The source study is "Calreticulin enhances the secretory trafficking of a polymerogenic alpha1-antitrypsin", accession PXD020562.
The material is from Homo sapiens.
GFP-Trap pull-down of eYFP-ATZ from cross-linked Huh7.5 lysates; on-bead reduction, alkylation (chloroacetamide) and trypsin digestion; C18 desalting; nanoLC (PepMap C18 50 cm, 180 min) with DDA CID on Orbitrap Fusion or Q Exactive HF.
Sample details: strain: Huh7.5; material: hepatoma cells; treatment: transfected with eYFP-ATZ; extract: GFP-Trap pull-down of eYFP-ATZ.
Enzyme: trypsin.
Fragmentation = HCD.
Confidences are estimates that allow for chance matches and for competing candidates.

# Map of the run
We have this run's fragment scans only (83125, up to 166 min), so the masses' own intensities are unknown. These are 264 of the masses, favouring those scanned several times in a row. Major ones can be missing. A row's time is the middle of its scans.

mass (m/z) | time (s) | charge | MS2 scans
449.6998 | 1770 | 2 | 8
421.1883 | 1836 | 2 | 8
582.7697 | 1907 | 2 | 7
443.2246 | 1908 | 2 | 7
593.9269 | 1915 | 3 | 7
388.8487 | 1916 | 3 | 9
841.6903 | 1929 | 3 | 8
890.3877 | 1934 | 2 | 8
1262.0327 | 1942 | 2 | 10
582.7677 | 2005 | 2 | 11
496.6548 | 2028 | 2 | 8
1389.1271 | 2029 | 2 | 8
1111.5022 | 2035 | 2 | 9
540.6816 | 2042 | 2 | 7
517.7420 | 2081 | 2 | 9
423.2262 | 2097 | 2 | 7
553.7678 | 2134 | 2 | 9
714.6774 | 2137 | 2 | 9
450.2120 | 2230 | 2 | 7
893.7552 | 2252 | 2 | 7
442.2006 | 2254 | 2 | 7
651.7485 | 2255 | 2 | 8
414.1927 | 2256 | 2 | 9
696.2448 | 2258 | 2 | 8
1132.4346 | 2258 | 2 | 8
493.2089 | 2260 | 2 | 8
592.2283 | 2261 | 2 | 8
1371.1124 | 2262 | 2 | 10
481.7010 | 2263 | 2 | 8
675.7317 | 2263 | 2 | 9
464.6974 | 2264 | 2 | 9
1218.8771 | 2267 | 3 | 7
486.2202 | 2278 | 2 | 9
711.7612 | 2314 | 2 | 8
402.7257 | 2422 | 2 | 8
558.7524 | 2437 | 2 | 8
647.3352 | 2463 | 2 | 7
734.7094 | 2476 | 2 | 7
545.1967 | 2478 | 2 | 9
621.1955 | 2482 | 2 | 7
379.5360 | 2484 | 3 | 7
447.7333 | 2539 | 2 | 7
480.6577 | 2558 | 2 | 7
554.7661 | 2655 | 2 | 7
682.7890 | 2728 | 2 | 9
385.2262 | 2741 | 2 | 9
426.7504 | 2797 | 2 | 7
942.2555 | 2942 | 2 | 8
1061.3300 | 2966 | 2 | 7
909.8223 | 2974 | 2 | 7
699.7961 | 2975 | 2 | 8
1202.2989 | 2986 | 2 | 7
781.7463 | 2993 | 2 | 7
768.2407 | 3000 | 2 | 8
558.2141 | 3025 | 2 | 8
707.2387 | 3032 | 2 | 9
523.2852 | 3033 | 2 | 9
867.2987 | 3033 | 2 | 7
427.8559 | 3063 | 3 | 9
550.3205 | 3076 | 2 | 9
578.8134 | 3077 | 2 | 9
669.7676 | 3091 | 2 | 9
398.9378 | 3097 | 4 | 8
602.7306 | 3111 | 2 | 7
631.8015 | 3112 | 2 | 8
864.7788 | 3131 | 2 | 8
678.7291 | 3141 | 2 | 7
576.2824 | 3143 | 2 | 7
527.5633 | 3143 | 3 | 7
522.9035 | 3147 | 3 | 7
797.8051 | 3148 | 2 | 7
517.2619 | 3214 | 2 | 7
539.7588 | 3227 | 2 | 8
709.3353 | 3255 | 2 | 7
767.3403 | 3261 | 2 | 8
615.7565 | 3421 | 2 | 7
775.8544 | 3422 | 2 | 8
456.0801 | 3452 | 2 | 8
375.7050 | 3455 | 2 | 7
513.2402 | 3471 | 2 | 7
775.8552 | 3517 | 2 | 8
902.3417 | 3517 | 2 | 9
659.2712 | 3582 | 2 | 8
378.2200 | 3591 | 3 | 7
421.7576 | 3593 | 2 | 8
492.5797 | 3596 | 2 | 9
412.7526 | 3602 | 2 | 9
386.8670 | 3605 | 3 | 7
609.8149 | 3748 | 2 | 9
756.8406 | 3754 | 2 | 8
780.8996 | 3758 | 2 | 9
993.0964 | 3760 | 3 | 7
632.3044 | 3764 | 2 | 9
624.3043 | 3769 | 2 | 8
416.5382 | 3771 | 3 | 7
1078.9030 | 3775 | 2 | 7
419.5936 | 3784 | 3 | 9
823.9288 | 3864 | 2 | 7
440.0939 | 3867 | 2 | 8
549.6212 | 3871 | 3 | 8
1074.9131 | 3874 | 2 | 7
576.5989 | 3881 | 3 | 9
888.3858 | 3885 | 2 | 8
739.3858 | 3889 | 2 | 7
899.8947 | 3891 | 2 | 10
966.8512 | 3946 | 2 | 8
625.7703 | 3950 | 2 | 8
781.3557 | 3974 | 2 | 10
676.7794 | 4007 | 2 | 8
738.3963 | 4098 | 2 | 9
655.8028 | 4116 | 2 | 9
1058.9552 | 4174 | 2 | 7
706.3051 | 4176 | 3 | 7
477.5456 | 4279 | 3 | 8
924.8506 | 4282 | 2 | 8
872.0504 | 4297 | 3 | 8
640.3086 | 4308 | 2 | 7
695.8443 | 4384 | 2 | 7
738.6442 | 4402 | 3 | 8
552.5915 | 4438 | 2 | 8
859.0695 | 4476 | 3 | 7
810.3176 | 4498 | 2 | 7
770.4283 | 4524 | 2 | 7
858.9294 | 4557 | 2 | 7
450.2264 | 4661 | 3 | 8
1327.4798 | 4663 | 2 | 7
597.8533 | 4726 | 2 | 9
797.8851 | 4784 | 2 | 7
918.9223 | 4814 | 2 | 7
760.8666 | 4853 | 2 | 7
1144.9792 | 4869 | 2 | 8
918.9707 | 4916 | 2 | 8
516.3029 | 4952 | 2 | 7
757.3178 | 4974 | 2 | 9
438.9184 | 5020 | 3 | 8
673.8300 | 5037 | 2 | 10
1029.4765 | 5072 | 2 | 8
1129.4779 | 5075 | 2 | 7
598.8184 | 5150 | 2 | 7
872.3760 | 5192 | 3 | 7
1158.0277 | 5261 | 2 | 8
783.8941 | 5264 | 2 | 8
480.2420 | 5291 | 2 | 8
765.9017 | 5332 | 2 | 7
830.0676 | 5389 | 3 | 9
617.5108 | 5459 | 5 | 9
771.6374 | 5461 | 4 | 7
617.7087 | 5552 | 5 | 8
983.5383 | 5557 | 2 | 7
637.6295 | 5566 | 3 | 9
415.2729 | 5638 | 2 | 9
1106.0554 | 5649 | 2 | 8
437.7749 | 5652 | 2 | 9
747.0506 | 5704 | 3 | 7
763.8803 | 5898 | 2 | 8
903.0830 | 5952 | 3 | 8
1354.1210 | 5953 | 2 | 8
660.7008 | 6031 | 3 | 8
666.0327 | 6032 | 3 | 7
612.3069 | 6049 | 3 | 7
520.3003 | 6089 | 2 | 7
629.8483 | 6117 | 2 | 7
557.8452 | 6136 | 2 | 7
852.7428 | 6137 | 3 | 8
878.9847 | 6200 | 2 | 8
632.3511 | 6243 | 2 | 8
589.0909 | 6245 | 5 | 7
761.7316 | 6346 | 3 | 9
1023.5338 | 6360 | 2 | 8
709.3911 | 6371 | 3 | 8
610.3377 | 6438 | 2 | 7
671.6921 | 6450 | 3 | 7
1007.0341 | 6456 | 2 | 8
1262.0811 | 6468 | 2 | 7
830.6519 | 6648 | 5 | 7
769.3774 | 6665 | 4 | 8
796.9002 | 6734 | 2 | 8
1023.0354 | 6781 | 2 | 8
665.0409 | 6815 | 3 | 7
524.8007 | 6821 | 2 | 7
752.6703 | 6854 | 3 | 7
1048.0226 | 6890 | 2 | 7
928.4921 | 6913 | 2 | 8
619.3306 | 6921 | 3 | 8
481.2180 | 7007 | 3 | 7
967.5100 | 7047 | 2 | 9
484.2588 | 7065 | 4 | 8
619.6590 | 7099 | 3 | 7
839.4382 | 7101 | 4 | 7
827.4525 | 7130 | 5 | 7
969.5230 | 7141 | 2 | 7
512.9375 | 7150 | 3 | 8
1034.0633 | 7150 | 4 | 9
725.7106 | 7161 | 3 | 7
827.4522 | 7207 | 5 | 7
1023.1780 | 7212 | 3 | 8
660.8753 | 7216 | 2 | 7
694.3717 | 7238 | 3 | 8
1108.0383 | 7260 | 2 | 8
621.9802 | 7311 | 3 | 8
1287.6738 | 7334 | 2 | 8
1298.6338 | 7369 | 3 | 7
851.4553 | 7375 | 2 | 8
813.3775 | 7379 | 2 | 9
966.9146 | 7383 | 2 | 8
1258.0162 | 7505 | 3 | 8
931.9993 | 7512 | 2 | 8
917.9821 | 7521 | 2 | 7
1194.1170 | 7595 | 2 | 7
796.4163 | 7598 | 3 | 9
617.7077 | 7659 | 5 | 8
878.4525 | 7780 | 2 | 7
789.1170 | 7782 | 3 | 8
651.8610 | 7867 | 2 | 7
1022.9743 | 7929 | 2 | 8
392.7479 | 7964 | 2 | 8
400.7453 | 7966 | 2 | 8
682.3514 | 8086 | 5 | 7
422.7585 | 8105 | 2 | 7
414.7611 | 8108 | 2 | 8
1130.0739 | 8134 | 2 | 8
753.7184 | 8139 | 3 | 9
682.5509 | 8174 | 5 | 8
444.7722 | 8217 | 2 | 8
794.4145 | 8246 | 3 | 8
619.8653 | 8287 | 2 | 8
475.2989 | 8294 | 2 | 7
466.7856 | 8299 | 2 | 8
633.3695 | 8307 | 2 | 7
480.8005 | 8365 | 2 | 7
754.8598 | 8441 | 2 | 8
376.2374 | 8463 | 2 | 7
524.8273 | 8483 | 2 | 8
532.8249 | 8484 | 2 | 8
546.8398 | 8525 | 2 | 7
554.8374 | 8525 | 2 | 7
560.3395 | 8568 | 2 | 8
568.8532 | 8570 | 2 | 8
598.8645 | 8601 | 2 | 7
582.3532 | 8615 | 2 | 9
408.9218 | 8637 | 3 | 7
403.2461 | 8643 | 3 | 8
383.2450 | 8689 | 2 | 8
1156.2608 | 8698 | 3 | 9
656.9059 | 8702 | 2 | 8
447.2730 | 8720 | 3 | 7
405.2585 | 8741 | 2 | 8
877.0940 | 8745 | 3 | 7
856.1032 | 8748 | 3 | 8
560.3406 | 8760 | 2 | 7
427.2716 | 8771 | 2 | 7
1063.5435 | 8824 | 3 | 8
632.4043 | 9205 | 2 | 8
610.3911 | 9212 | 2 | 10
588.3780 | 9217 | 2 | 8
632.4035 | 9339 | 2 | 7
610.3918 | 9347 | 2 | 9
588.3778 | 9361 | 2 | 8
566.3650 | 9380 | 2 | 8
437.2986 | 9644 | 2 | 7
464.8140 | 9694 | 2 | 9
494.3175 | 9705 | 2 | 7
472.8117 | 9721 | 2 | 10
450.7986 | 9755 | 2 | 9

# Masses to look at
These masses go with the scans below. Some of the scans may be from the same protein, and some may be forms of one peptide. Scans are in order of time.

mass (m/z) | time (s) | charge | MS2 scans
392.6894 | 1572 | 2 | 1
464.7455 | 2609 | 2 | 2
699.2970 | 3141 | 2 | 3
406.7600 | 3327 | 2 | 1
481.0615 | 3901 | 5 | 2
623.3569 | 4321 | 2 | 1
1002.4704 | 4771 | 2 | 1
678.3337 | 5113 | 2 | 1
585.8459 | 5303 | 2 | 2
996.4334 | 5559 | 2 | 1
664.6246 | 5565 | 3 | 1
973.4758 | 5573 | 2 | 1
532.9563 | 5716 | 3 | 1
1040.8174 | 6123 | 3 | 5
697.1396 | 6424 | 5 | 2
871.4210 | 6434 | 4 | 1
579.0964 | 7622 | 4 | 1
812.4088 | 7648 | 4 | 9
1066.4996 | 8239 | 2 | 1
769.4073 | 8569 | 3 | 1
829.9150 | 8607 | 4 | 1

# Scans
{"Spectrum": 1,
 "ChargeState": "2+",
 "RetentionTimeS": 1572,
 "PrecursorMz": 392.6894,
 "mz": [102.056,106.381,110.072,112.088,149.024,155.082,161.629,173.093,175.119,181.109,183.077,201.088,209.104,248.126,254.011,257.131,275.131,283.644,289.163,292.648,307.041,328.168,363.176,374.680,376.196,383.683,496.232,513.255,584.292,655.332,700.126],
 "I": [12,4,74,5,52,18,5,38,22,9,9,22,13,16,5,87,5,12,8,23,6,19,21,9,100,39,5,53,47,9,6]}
Best match: EAAHSNR
Confidence: 0.99
Fragment assignments:
376.20 y3+
257.13 y4++
110.07 imm. H
513.26 y4+
584.29 y5+
383.68 parent-H2O++
173.09 a2+
292.65 y5++
201.09 b2+
175.12 y1+
328.17 y6++
248.13 y4-H2O++
209.10 internal AH
283.64 y5-H2O++
102.06 a1+
655.33 y6+
183.08 b2-H2O+
181.11 internal AH-CO
289.16 y2+
112.09 imm. R-NH3
496.23 y4-NH3+

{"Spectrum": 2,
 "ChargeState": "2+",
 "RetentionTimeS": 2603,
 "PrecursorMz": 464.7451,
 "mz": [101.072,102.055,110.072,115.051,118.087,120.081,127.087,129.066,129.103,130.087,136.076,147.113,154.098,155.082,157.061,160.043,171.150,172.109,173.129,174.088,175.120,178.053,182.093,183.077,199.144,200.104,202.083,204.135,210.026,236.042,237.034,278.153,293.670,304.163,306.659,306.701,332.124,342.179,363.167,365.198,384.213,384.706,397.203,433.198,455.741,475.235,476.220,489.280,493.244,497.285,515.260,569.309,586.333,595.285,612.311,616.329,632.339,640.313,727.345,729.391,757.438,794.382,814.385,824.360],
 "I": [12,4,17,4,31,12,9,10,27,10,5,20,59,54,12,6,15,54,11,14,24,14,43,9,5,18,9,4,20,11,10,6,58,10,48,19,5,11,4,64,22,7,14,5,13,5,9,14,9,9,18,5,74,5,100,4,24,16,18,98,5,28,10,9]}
Best match: AQPQLSER
Confidence: 0.85
Fragment assignments:
729.39 y6+
365.20 y6++
172.11 a2+
182.09 b2-H2O+
175.12 y1+
632.34 y5+
200.10 b2+
455.74 parent-H2O++
101.07 imm. Q
304.16 y2+
183.08 b2-NH3+
102.06 imm. E

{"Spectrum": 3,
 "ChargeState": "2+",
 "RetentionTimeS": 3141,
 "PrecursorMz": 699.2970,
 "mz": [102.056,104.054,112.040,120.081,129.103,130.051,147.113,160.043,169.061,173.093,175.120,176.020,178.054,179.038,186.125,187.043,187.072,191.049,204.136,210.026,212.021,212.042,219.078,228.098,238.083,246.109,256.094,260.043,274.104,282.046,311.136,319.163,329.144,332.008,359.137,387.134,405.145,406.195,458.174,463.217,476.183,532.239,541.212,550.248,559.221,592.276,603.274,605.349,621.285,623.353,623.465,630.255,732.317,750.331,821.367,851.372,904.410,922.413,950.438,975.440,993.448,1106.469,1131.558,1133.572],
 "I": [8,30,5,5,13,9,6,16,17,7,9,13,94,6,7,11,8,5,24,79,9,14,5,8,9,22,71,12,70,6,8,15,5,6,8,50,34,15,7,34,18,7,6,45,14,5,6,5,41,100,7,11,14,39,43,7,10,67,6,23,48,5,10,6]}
Best match: [Acetyl]-SGSMATAEASGSDGK
Confidence: 0.99
Fragment assignments:
256.09 b3-H2O+
274.10 b3+
922.41 y10+
387.13 b4-H2O+
993.45 y11+
550.25 y6+
821.37 y9+
621.29 y7+
750.33 y8+
463.22 y5+
405.15 b4+
104.05 imm. M
204.14 y2+
975.44 y11-H2O+
246.11 a3+
476.18 b5+
169.06 b2-H2O+
406.20 y4+
319.16 y3+
559.22 b6-H2O+
732.32 y8-H2O+
129.10 y1-H2O+
630.26 b7-H2O+
904.41 y10-H2O+
130.05 b1+
187.07 b2+
102.06 a1+
173.09 internal AT
458.17 b5-H2O+
186.13 y2-H2O+
532.24 y6-H2O+
603.27 y7-H2O+
147.11 y1+
219.08 internal SM

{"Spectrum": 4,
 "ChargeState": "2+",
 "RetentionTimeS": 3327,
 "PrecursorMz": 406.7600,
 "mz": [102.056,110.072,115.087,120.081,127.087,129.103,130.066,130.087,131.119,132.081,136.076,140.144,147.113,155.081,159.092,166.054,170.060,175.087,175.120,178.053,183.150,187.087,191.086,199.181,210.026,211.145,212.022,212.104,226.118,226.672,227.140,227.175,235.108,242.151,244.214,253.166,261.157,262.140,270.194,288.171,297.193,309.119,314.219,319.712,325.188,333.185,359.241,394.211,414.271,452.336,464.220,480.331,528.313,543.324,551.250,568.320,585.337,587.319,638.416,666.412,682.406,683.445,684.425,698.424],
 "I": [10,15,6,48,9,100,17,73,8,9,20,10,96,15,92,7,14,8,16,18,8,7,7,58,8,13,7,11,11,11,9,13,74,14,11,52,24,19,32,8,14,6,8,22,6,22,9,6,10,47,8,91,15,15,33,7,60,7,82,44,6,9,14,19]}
Best match: KRNPGLK
Confidence: 0.85
Close rivals: ILGPGLNK with an M+1 precursor (confidence 0.10)
Fragment assignments (first sequence):
129.10 y1-H2O+
147.11 y1+
638.42 a6+
130.09 y1-NH3+
666.41 b6+
528.31 y5+
684.43 y6+
414.27 y4+
325.19 b6-NH3++

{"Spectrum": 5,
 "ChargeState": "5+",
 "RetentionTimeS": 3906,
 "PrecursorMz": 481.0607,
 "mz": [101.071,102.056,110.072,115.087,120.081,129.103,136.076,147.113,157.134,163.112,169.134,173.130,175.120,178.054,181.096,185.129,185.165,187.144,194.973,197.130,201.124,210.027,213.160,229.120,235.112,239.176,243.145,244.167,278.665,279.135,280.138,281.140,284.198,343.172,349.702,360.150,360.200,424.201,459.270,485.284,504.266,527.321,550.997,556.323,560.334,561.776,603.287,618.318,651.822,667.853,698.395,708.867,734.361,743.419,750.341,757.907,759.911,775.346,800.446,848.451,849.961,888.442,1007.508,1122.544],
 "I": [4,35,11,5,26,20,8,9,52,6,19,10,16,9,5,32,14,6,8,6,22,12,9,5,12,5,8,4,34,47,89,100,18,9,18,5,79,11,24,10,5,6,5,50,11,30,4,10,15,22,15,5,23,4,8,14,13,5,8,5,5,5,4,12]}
Best match: ALVLPHIASHHQVDPTEPVGGAR
Confidence: 0.90
Fragment assignments:
360.20 y4+
157.13 a2+
556.32 y6+
102.06 imm. E
278.67 y6++
185.13 b2+
459.27 y5+
284.20 b3+
175.12 y1+
759.91 b14++
110.07 imm. H
343.17 y4-NH3+
849.96 b16-H2O++
101.07 imm. Q

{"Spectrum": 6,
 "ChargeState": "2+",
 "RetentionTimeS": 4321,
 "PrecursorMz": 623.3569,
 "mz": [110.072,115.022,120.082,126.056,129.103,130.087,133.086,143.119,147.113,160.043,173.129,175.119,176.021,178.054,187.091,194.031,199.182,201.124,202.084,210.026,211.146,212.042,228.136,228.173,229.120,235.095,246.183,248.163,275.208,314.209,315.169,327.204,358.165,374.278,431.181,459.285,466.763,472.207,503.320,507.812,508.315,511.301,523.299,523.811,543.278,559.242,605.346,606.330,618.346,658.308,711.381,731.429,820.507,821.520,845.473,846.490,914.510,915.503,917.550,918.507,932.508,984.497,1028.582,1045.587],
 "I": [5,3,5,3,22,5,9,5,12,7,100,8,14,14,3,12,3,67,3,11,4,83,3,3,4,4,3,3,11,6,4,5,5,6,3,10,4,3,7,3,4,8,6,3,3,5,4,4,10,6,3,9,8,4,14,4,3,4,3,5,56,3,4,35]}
Best match: SLLSNLDEVKK
Confidence: 0.99
Fragment assignments:
173.13 a2+
201.12 b2+
932.51 y8+
1045.59 y9+
129.10 y1-H2O+
845.47 y7+
147.11 y1+
275.21 y2+
618.35 y5+
731.43 y6+
503.32 y4+
523.30 y9++
374.28 y3+
314.21 b3+
130.09 y1-NH3+
229.12 internal LD
315.17 internal LSN
228.17 internal VK
202.08 internal SN
228.14 internal NL
472.21 internal NLDE

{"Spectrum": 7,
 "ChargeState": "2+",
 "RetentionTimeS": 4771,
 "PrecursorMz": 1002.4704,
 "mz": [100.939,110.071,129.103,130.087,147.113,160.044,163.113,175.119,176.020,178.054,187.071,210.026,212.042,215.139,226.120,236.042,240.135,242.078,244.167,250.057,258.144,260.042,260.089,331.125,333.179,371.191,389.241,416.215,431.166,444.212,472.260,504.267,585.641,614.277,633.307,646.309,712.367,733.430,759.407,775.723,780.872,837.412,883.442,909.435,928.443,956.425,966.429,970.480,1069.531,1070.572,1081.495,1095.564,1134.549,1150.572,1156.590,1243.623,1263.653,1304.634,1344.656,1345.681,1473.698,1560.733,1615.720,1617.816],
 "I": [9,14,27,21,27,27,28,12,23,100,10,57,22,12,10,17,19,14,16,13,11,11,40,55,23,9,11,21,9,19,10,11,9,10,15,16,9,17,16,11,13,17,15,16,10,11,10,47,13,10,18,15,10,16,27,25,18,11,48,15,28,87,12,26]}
Best match: GSDALSETSSVSHIEDLEK
Confidence: 0.99
Fragment assignments:
1560.73 y14+
331.13 b4+
1344.66 y12+
970.48 y8+
260.09 b3+
1473.70 y13+
147.11 y1+
1156.59 y10+
129.10 y1-H2O+
1243.62 y11+
416.22 a5+
130.09 y1-NH3+
444.21 b5+
837.41 y15++
883.44 y7+
633.31 y5+
110.07 imm. H
242.08 b3-H2O+
780.87 y14++
1069.53 y9+
1615.72 b16+
504.27 y4+
258.14 y2-H2O+
389.24 y3+
187.07 internal DA

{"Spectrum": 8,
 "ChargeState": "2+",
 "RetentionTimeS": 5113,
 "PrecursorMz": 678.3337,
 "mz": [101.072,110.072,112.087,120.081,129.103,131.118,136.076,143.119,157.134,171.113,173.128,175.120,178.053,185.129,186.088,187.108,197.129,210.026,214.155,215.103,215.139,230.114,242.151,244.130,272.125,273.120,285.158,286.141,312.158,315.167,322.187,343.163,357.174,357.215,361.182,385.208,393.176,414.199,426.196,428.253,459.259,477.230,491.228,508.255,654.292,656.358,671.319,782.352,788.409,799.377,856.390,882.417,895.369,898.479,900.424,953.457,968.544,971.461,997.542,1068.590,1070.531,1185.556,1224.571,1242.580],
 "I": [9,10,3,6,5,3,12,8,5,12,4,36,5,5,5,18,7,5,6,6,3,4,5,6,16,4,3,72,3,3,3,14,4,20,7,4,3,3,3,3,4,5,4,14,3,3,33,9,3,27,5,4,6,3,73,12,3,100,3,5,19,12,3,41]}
Best match: IGDVATQYFADR
Confidence: 0.99
Fragment assignments:
971.46 y8+
900.42 y7+
286.14 b3+
1242.58 y11+
175.12 y1+
671.32 y5+
799.38 y6+
357.22 a4+
1070.53 y9+
187.11 internal DV-CO
272.13 internal GDV
508.26 y4+
343.16 internal GDVA
1185.56 y10+
171.11 b2+
136.08 imm. Y
953.46 y8-H2O+
101.07 imm. Q
782.35 y6-NH3+
143.12 a2+
361.18 y3+
215.10 internal DV
120.08 imm. F
477.23 y8-H2O++
230.11 internal TQ
882.42 y7-H2O+
385.21 b4+
273.12 y2-NH3+
491.23 y4-NH3+
1224.57 y11-H2O+
393.18 internal TQY
654.29 y5-NH3+
112.09 imm. R-NH3

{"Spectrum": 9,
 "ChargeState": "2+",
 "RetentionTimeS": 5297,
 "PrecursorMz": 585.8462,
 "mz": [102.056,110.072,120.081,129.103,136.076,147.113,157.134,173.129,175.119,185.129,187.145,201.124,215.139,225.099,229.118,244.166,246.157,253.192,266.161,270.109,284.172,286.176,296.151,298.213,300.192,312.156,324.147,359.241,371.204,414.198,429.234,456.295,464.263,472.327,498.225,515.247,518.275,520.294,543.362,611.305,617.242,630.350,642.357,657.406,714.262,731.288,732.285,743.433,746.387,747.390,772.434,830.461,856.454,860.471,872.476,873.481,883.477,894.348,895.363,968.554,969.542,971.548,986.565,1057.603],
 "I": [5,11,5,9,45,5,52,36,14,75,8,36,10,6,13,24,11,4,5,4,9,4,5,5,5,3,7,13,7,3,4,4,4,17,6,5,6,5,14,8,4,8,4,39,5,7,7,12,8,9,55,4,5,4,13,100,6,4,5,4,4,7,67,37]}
Best match: IALTDNALIAR
Confidence: 0.99
Fragment assignments:
873.48 y8+
185.13 b2+
986.57 y9+
772.43 y7+
157.13 a2+
657.41 y6+
1057.60 y10+
472.33 y4+
543.36 y5+
175.12 y1+
359.24 y3+
246.16 y2+
215.14 internal LT
187.15 internal LT-CO
611.31 b6-NH3+
856.45 y8-NH3+
298.21 b3+
968.55 y9-H2O+
286.18 internal ALT
969.54 y9-NH3+
414.20 internal DNAL
Likely interfering peptide: KDDEENYLDLFSHK [z=3] - y1+ 147.11, y2+ 284.17, y3+ 371.20, y4+ 518.28, b5+ 617.24, b6+ 731.29, y6+ 746.39, b7+ 894.35

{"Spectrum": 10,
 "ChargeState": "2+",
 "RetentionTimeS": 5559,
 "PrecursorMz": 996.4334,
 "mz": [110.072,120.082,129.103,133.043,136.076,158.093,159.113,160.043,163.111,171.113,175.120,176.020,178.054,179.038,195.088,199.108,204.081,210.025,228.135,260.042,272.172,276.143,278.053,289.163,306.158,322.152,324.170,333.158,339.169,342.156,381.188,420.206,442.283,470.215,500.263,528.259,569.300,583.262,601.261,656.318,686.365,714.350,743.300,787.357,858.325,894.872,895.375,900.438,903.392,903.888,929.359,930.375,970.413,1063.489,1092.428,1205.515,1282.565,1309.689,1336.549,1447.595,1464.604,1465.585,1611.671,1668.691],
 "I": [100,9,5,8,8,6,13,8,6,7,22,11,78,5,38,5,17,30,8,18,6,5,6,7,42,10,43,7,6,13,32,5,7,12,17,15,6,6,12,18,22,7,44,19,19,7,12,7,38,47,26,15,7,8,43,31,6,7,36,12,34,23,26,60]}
Best match: SVHGFQMLYADC[Carbamidomethyl]YMNR
Confidence: 0.99
Fragment assignments:
110.07 imm. H
1668.69 y13+
903.89 y14++ isotope
743.30 y5+
324.17 b3+
1092.43 y8+
306.16 b3-H2O+
903.39 y14++
195.09 internal HG
1336.55 y10+
1464.60 y11+
381.19 b4+
1205.52 y9+
929.36 y7+
1611.67 y12+
175.12 y1+
787.36 b7+
858.33 y6+
656.32 b6+
500.26 a5+
528.26 b5+
159.11 a2+
342.16 internal HGF
895.38 y14-NH3++ isotope
1447.60 y11-NH3+
470.22 internal HGFQ
120.08 imm. F
133.04 imm. C(cam)
136.08 imm. Y
1063.49 b9+
900.44 b8+
894.87 y14-NH3++
289.16 y2+
333.16 internal GFQ
583.26 y4+
158.09 y1-NH3+
420.21 y3+

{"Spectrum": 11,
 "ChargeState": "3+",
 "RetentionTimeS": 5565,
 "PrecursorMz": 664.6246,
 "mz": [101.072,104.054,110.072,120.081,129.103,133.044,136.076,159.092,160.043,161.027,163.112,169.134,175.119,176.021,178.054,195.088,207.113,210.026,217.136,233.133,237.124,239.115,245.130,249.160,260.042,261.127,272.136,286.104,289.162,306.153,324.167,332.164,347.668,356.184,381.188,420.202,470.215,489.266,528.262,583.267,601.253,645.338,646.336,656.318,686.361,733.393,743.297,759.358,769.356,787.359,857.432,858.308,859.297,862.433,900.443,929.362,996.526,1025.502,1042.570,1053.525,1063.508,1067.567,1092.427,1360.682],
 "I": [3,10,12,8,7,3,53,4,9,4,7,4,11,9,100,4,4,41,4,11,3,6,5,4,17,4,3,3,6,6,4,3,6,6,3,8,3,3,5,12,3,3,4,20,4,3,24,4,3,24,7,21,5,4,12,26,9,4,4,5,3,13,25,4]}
Same neutral mass as scan 10, at another charge and at about the same time. Recurring here: scan 10's b9+, y1+, y2+, y3+, y4+, y5+, y7+ and y8+.
Best match: SVHGFQMLYADC[Carbamidomethyl]YMNR
Confidence: 0.99
Fragment assignments:
136.08 imm. Y
929.36 y7+
1092.43 y8+
743.30 y5+
787.36 b7+
656.32 b6+
110.07 imm. H
900.44 b8+
583.27 y4+
175.12 y1+
104.05 imm. M
120.08 imm. F
420.20 y3+
306.15 b3-H2O+
289.16 y2+
245.13 internal ML
528.26 b5+
324.17 b3+
217.14 internal ML-CO
759.36 a7+
195.09 internal HG
133.04 imm. C(cam)
1063.51 b9+
381.19 b4+
272.14 y2-NH3+
101.07 imm. Q
470.22 internal HGFQ

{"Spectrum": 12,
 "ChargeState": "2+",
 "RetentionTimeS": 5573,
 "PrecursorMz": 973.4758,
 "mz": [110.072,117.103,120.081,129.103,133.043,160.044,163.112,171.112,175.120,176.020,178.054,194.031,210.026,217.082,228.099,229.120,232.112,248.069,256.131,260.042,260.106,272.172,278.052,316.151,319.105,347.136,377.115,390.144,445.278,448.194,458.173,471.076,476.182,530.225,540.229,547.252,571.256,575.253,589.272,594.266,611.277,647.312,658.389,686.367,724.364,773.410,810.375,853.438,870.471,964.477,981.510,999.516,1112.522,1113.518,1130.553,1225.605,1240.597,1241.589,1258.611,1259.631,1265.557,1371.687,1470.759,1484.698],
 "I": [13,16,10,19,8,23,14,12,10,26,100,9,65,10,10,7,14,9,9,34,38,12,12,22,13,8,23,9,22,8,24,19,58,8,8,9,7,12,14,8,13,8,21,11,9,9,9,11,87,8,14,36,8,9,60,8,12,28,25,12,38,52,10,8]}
Best match: VC[Carbamidomethyl]SEVLQMEPDNVNALK
Confidence: 0.99
Fragment assignments:
870.47 y8+
1130.55 y10+
476.18 b4+
1371.69 y12+
260.11 b2+
999.52 y9+
1241.59 y11-NH3+
1258.61 y11+
458.17 b4-H2O+
377.12 internal C[Carbamidomethyl]SE
316.15 internal SEV
445.28 y4+
658.39 y6+
129.10 y1-H2O+
981.51 y9-H2O+
232.11 a2+
611.28 internal PDNVNA
1240.60 y11-H2O+
575.25 b5+
853.44 y8-NH3+
1470.76 y13+
217.08 internal SE
248.07 internal C[Carbamidomethyl]S
773.41 y7+
547.25 a5+
1113.52 y10-NH3+
347.14 b3+
964.48 parent-H2O++
133.04 imm. C(cam)
229.12 internal EV

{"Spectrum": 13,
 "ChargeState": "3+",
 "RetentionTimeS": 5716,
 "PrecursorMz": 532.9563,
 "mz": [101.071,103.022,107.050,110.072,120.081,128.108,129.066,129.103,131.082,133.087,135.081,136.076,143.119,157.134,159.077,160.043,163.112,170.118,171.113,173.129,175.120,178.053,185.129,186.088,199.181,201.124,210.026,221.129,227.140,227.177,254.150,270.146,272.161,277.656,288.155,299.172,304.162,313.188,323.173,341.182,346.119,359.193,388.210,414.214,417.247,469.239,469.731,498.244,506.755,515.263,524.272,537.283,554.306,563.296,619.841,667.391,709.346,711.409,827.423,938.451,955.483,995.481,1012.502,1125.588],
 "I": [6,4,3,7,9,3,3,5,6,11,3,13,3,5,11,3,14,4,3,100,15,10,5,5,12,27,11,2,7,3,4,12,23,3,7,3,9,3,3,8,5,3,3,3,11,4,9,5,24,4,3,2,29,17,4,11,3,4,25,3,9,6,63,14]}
Best match: SLSALIGQC[Carbamidomethyl]IHIER
Confidence: 0.99
Fragment assignments:
173.13 a2+
1012.50 y8+
554.31 y4+
201.12 b2+
827.42 y6+
506.76 y8++
272.16 internal LSA
563.30 y9++
175.12 y1+
1125.59 y9+
270.15 b3-H2O+
199.18 internal LI-CO
667.39 y5+
417.25 y3+
159.08 internal SA
955.48 y7+
469.73 y7-NH3++
304.16 y2+
341.18 b4-H2O+
288.16 b3+
110.07 imm. H
131.08 internal SA-CO
101.07 imm. Q
995.48 y8-NH3+
186.09 internal GQ
346.12 internal GQC[Carbamidomethyl]
185.13 internal AL
157.13 internal AL-CO
498.24 y8-NH3++
619.84 y10++
254.15 internal LSA-H2O
469.24 y7-H2O++
171.11 internal IG
143.12 internal IG-CO
414.21 y6++
227.18 internal LI
299.17 internal IGQ
938.45 y7-NH3+
359.19 b4+
277.66 y4++
537.28 y4-NH3+

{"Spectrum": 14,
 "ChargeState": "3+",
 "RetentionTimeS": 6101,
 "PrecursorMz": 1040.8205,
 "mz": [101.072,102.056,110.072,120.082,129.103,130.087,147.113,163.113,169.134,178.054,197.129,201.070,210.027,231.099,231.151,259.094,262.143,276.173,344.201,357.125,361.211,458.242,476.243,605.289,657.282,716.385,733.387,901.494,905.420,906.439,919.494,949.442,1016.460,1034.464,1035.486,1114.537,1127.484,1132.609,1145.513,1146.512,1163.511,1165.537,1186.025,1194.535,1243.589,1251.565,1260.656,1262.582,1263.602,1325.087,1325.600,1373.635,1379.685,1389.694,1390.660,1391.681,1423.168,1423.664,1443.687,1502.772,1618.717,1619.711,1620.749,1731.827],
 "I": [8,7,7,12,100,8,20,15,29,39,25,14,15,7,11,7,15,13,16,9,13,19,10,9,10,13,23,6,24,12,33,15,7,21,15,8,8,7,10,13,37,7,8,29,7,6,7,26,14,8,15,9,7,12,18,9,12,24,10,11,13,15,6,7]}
Best match: no reliable match

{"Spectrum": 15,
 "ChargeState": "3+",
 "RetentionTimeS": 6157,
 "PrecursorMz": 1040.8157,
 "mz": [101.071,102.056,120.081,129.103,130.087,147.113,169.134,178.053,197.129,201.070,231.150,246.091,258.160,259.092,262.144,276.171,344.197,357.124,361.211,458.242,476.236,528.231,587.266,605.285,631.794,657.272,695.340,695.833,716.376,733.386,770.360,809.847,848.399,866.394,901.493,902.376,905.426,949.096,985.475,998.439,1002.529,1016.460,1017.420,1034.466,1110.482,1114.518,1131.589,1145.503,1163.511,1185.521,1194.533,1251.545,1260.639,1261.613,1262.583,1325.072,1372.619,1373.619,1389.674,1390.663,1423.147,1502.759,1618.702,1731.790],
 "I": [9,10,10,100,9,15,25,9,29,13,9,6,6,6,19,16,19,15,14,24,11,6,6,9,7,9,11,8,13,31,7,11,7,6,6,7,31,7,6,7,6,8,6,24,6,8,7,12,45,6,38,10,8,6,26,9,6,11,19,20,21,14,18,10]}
Best match: unassigned

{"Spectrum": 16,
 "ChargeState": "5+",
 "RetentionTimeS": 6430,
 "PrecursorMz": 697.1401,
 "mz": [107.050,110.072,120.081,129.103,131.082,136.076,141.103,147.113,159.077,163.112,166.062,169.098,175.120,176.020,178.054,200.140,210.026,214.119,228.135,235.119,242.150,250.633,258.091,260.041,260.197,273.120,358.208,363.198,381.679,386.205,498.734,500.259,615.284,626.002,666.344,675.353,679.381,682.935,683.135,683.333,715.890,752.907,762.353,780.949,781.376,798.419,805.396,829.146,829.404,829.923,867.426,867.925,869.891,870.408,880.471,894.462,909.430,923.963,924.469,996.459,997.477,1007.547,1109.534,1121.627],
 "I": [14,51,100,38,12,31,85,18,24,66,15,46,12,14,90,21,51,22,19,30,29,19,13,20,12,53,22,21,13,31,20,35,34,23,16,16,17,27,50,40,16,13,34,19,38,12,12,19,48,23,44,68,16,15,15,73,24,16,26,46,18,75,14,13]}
Best match: APPHELTEEEKQQILHSEEFLSFFDHSTR
Confidence: 0.90
Fragment assignments:
120.08 imm. F
141.10 a2+
110.07 imm. H
683.14 y28^5 isotope
829.40 b21+++
996.46 y8+
169.10 b2+
683.33 y28^5 2nd isotope
500.26 y4+
615.28 y5+
762.35 y6+
386.21 internal EKQ
682.94 y28^5
909.43 y7+
363.20 y3+
498.73 y8++
250.63 y4++
869.89 y14++
1109.53 y9+
381.68 y6++
175.12 y1+

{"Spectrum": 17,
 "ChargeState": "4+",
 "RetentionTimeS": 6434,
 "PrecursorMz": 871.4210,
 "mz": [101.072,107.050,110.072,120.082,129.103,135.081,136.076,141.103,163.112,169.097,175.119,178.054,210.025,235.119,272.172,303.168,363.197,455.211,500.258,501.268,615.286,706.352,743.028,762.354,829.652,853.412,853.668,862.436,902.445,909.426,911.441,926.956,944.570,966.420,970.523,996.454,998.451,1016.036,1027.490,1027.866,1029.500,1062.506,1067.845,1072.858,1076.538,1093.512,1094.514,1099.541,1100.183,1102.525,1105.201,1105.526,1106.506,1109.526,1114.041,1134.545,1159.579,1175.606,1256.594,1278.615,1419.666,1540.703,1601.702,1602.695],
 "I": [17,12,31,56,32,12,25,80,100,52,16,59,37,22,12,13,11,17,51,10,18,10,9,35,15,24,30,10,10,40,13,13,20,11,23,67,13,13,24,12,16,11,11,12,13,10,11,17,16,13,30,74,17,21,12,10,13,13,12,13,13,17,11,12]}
Best match: APPHELTEEEKQQILHSEEFLSFFDHSTR with an M+1 precursor
Confidence: 0.30
Close rivals: APPHELTEEEKQ[Deamidated]QILHSEEFLSFFDHSTR (confidence 0.25); APPHELTEEEKQQ[Deamidated]ILHSEEFLSFFDHSTR (confidence 0.25)
Fragment assignments (first sequence):
141.10 a2+
1105.53 y27+++ isotope
996.45 y8+
120.08 imm. F
169.10 b2+
500.26 y4+
909.43 y7+
762.35 y6+
110.07 imm. H
1105.20 y27+++
853.67 y28++++ isotope
853.41 y28++++
1109.53 y9+
615.29 y5+
101.07 imm. Q
455.21 y7++
175.12 y1+
1102.53 y18-NH3++
1278.62 b22-NH3++
1602.70 y13+ isotope
1256.59 y10+
1072.86 y26+++
1601.70 y13+
363.20 y3+

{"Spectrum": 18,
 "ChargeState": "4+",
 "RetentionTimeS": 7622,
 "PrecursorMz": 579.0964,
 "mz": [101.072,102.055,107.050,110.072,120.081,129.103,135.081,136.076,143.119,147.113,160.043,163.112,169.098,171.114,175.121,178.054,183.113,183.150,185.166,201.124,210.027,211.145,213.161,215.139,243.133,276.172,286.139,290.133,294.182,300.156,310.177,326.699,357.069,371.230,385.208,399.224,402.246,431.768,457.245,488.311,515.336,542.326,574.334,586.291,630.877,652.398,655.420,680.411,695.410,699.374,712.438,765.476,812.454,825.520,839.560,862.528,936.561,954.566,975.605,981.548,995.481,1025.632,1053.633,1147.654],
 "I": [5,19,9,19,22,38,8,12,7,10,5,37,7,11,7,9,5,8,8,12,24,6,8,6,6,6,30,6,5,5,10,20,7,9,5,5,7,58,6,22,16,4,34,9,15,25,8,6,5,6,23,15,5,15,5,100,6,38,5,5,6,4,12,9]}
Best match: KLAQTLGLEVLGDIPLHLNIR
Confidence: 0.99
Fragment assignments:
862.53 y7+
431.77 y7++
954.57 b9+
574.33 y10++
286.14 internal LGD
652.40 y5+
712.44 b7+
488.31 y8++
326.70 y5++
102.06 imm. E
110.07 imm. H
515.34 y4+
765.48 y6+
825.52 b8+
630.88 y11++
1053.63 b10+
171.11 internal LG
1147.65 y10+
183.15 internal IP-CO
213.16 internal VL
185.17 internal VL-CO
655.42 b6+
143.12 internal LG-CO
175.12 y1+
402.25 y3+
243.13 internal LE
215.14 internal TL
211.15 internal IP
680.41 y12++
936.56 b9-H2O+
695.41 b7-NH3+
975.61 y8+
385.21 internal VLGD
101.07 imm. Q
300.16 internal GLE
399.22 internal GLEV
542.33 b5+
1025.63 a10+

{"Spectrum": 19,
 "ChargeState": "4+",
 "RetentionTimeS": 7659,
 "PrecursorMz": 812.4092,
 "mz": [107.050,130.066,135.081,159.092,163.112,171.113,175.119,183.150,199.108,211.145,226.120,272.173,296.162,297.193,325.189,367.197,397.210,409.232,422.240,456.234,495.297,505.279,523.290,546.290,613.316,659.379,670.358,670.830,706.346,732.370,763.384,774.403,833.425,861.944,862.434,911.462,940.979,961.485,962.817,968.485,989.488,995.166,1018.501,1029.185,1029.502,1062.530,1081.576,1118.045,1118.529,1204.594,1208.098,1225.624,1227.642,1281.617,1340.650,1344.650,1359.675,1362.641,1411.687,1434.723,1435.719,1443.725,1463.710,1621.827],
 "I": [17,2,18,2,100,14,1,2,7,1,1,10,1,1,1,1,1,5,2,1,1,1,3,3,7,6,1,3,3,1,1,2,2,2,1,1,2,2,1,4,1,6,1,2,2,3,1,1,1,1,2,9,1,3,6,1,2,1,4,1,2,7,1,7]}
Best match: unidentified

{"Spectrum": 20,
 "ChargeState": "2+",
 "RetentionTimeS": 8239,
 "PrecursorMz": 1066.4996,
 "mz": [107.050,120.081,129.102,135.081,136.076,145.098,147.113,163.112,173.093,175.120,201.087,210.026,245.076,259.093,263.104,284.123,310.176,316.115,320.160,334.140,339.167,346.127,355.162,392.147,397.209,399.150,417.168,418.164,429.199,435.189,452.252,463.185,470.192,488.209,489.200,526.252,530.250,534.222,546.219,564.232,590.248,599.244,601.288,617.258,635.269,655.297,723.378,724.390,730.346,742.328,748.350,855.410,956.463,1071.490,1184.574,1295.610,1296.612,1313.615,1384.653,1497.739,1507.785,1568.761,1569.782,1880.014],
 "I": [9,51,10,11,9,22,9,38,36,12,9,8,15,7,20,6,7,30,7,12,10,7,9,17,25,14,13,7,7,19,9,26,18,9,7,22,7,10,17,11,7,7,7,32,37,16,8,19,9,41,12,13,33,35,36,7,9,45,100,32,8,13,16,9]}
Best match: TAFDEAIAELDTLSEESYK
Confidence: 0.99
Fragment assignments:
1384.65 y12+
120.08 imm. F
1313.62 y11+
742.33 y6+
635.27 b6+
1184.57 y10+
173.09 b2+
1071.49 y9+
956.46 y8+
617.26 b6-H2O+
1497.74 y13+
316.12 internal DEA
463.19 internal AFDE
397.21 y3+
526.25 y4+
145.10 a2+
263.10 internal FD
435.19 b4+
392.15 internal FDE
546.22 b5-H2O+
655.30 y5+
245.08 internal DE
855.41 y7+
1568.76 y14+
748.35 b7+
334.14 internal AFD
564.23 b5+
129.10 y1-H2O+
201.09 internal EA
147.11 y1+
136.08 imm. Y
730.35 b7-H2O+
1296.61 y11-H2O+ isotope
310.18 y2+
259.09 internal EE
320.16 b3+
1295.61 y11-H2O+
429.20 internal DEAI
346.13 internal SEE

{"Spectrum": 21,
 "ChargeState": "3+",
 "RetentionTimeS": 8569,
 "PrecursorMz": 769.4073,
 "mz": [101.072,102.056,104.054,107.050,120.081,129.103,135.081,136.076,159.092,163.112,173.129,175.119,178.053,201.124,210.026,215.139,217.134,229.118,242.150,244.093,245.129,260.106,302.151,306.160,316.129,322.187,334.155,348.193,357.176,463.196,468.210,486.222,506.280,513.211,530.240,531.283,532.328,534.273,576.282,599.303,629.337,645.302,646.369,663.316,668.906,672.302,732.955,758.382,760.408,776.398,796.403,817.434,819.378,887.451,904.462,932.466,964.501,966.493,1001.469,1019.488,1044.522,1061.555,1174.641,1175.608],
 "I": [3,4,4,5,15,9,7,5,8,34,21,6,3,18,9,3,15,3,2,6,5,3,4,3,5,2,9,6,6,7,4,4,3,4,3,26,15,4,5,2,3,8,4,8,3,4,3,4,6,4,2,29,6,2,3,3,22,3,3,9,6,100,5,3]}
Best match: SIFWELQDIIPFGNNPIFR
Confidence: 0.99
Fragment assignments:
1061.56 y9+
817.43 y7+
531.28 y9++
964.50 y8+
173.13 a2+
201.12 b2+
217.13 internal PF-CO
120.08 imm. F
532.33 y4+
1019.49 b8+
334.16 internal FW
663.32 b5+
159.09 imm. W
645.30 b5-H2O+
463.20 internal FWE
348.19 b3+
175.12 y1+
760.41 y6+
1044.52 y9-NH3+
244.09 internal QD
357.18 internal LQD
245.13 internal PF
316.13 internal WE
1174.64 y10+
576.28 internal IFWE
776.40 b6+
758.38 b6-H2O+
646.37 y5+
102.06 imm. E
534.27 b4+
302.15 internal PFG
486.22 internal ELQD
229.12 internal DI
530.24 internal PFGNN
904.46 b7+
306.16 internal FW-CO
101.07 imm. Q
629.34 y5-NH3+
1001.47 b8-H2O+
506.28 a4+
322.19 y2+
242.15 internal LQ

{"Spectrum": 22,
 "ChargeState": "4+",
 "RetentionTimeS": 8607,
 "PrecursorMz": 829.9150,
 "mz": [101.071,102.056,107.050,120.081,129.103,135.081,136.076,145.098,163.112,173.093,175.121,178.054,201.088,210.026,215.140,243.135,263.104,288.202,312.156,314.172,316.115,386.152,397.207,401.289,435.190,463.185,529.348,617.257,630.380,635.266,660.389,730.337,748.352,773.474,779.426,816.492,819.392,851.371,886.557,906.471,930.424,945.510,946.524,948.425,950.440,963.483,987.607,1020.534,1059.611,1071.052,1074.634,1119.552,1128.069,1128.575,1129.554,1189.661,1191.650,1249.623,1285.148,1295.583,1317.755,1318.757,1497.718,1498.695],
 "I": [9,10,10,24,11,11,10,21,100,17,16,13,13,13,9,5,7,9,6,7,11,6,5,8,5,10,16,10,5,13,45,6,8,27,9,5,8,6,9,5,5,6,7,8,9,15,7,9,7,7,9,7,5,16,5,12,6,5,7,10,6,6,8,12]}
Best match: TAFDEAIAELDTLSE[Methyl]ESYKDSTLIMQLLR
Confidence: 0.30
Close rivals: TAFDEAIAELDTLSEE[Methyl]SYKDSTLIMQLLR (confidence 0.30); TAFDEAIAELDTLNEDSYKDSTLIMQLLR with an M+1 precursor (confidence 0.20); TAFDEAIAELDTLSEESYK[Methyl]DSTLIMQLLR (confidence 0.05)
Fragment assignments (first sequence):
660.39 y5+
773.47 y6+
120.08 imm. F
145.10 a2+
173.09 b2+
529.35 y4+
175.12 y1+
1128.58 y19++
201.09 internal EA
635.27 b6+
1189.66 y10+
316.12 internal DEA
102.06 imm. E
463.19 internal AFDE
617.26 b6-H2O+
136.08 imm. Y
1074.63 y9+
886.56 y7+
288.20 y2+
101.07 imm. Q
215.14 internal TL
1020.53 y17++
748.35 b7+
401.29 y3+
819.39 b8+
948.43 b9+
987.61 y8+
1071.05 y18++
1285.15 y22++
263.10 internal FD
314.17 internal EAI
1119.55 y19-H2O++
1318.76 y11+ isotope
730.34 b7-H2O+
1317.76 y11+
243.14 internal EL
435.19 b4+
930.42 b9-H2O+
1249.62 y21++

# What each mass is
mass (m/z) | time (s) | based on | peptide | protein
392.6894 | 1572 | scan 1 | EAAHSNR | ALDH18A1
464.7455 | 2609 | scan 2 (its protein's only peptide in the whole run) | AQPQLSER | FBXW5 (rests on one peptide)
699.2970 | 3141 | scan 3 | [Acetyl]-SGSMATAEASGSDGK | CYB5B
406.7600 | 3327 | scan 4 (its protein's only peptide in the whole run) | KRNPGLK | MAP2K6 (rests on one peptide)
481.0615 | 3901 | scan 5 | ALVLPHIASHHQVDPTEPVGGAR | PEG10
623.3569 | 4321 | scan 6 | SLLSNLDEVKK | PDCD6IP
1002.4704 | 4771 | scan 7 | GSDALSETSSVSHIEDLEK | PDXDC1
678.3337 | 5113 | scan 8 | IGDVATQYFADR | CCT7
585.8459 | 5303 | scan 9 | IALTDNALIAR | RPL7
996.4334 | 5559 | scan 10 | SVHGFQMLYADC[Carbamidomethyl]YMNR | DHCR24
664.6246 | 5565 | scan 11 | SVHGFQMLYADC[Carbamidomethyl]YMNR | DHCR24
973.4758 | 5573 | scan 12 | VC[Carbamidomethyl]SEVLQMEPDNVNALK | DNAJC3
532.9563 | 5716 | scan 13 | SLSALIGQC[Carbamidomethyl]IHIER | PEG10
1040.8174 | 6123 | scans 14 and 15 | no label | -
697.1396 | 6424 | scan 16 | APPHELTEEEKQQILHSEEFLSFFDHSTR | DYNC1I2
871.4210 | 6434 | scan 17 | APPHELTEEEKQQILHSEEFLSFFDHSTR with an M+1 precursor (modification uncertain) | DYNC1I2
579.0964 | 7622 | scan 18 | KLAQTLGLEVLGDIPLHLNIR | NUBPL
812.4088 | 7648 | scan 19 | no label | -
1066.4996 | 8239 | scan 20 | TAFDEAIAELDTLSEESYK | YWHAZ
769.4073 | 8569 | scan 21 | SIFWELQDIIPFGNNPIFR | DHCR24
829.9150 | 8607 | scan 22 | TAFDEAIAELDTLSE[Methyl]ESYKDSTLIMQLLR (only a guess) | YWHAZ, if the peptide is right

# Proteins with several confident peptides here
- Scans 5 and 13: 2 peptides of Retrotransposon-derived protein PEG10 (PEG10, Q86TG7). These scans cover residues 226-239 and 256-278 of its 708 residues.
- Scans 10, 11 and 21: 2 peptides of Delta(24)-sterol reductase (DHCR24, Q15392). These scans cover residues 334-352 and 463-478 of its 516 residues.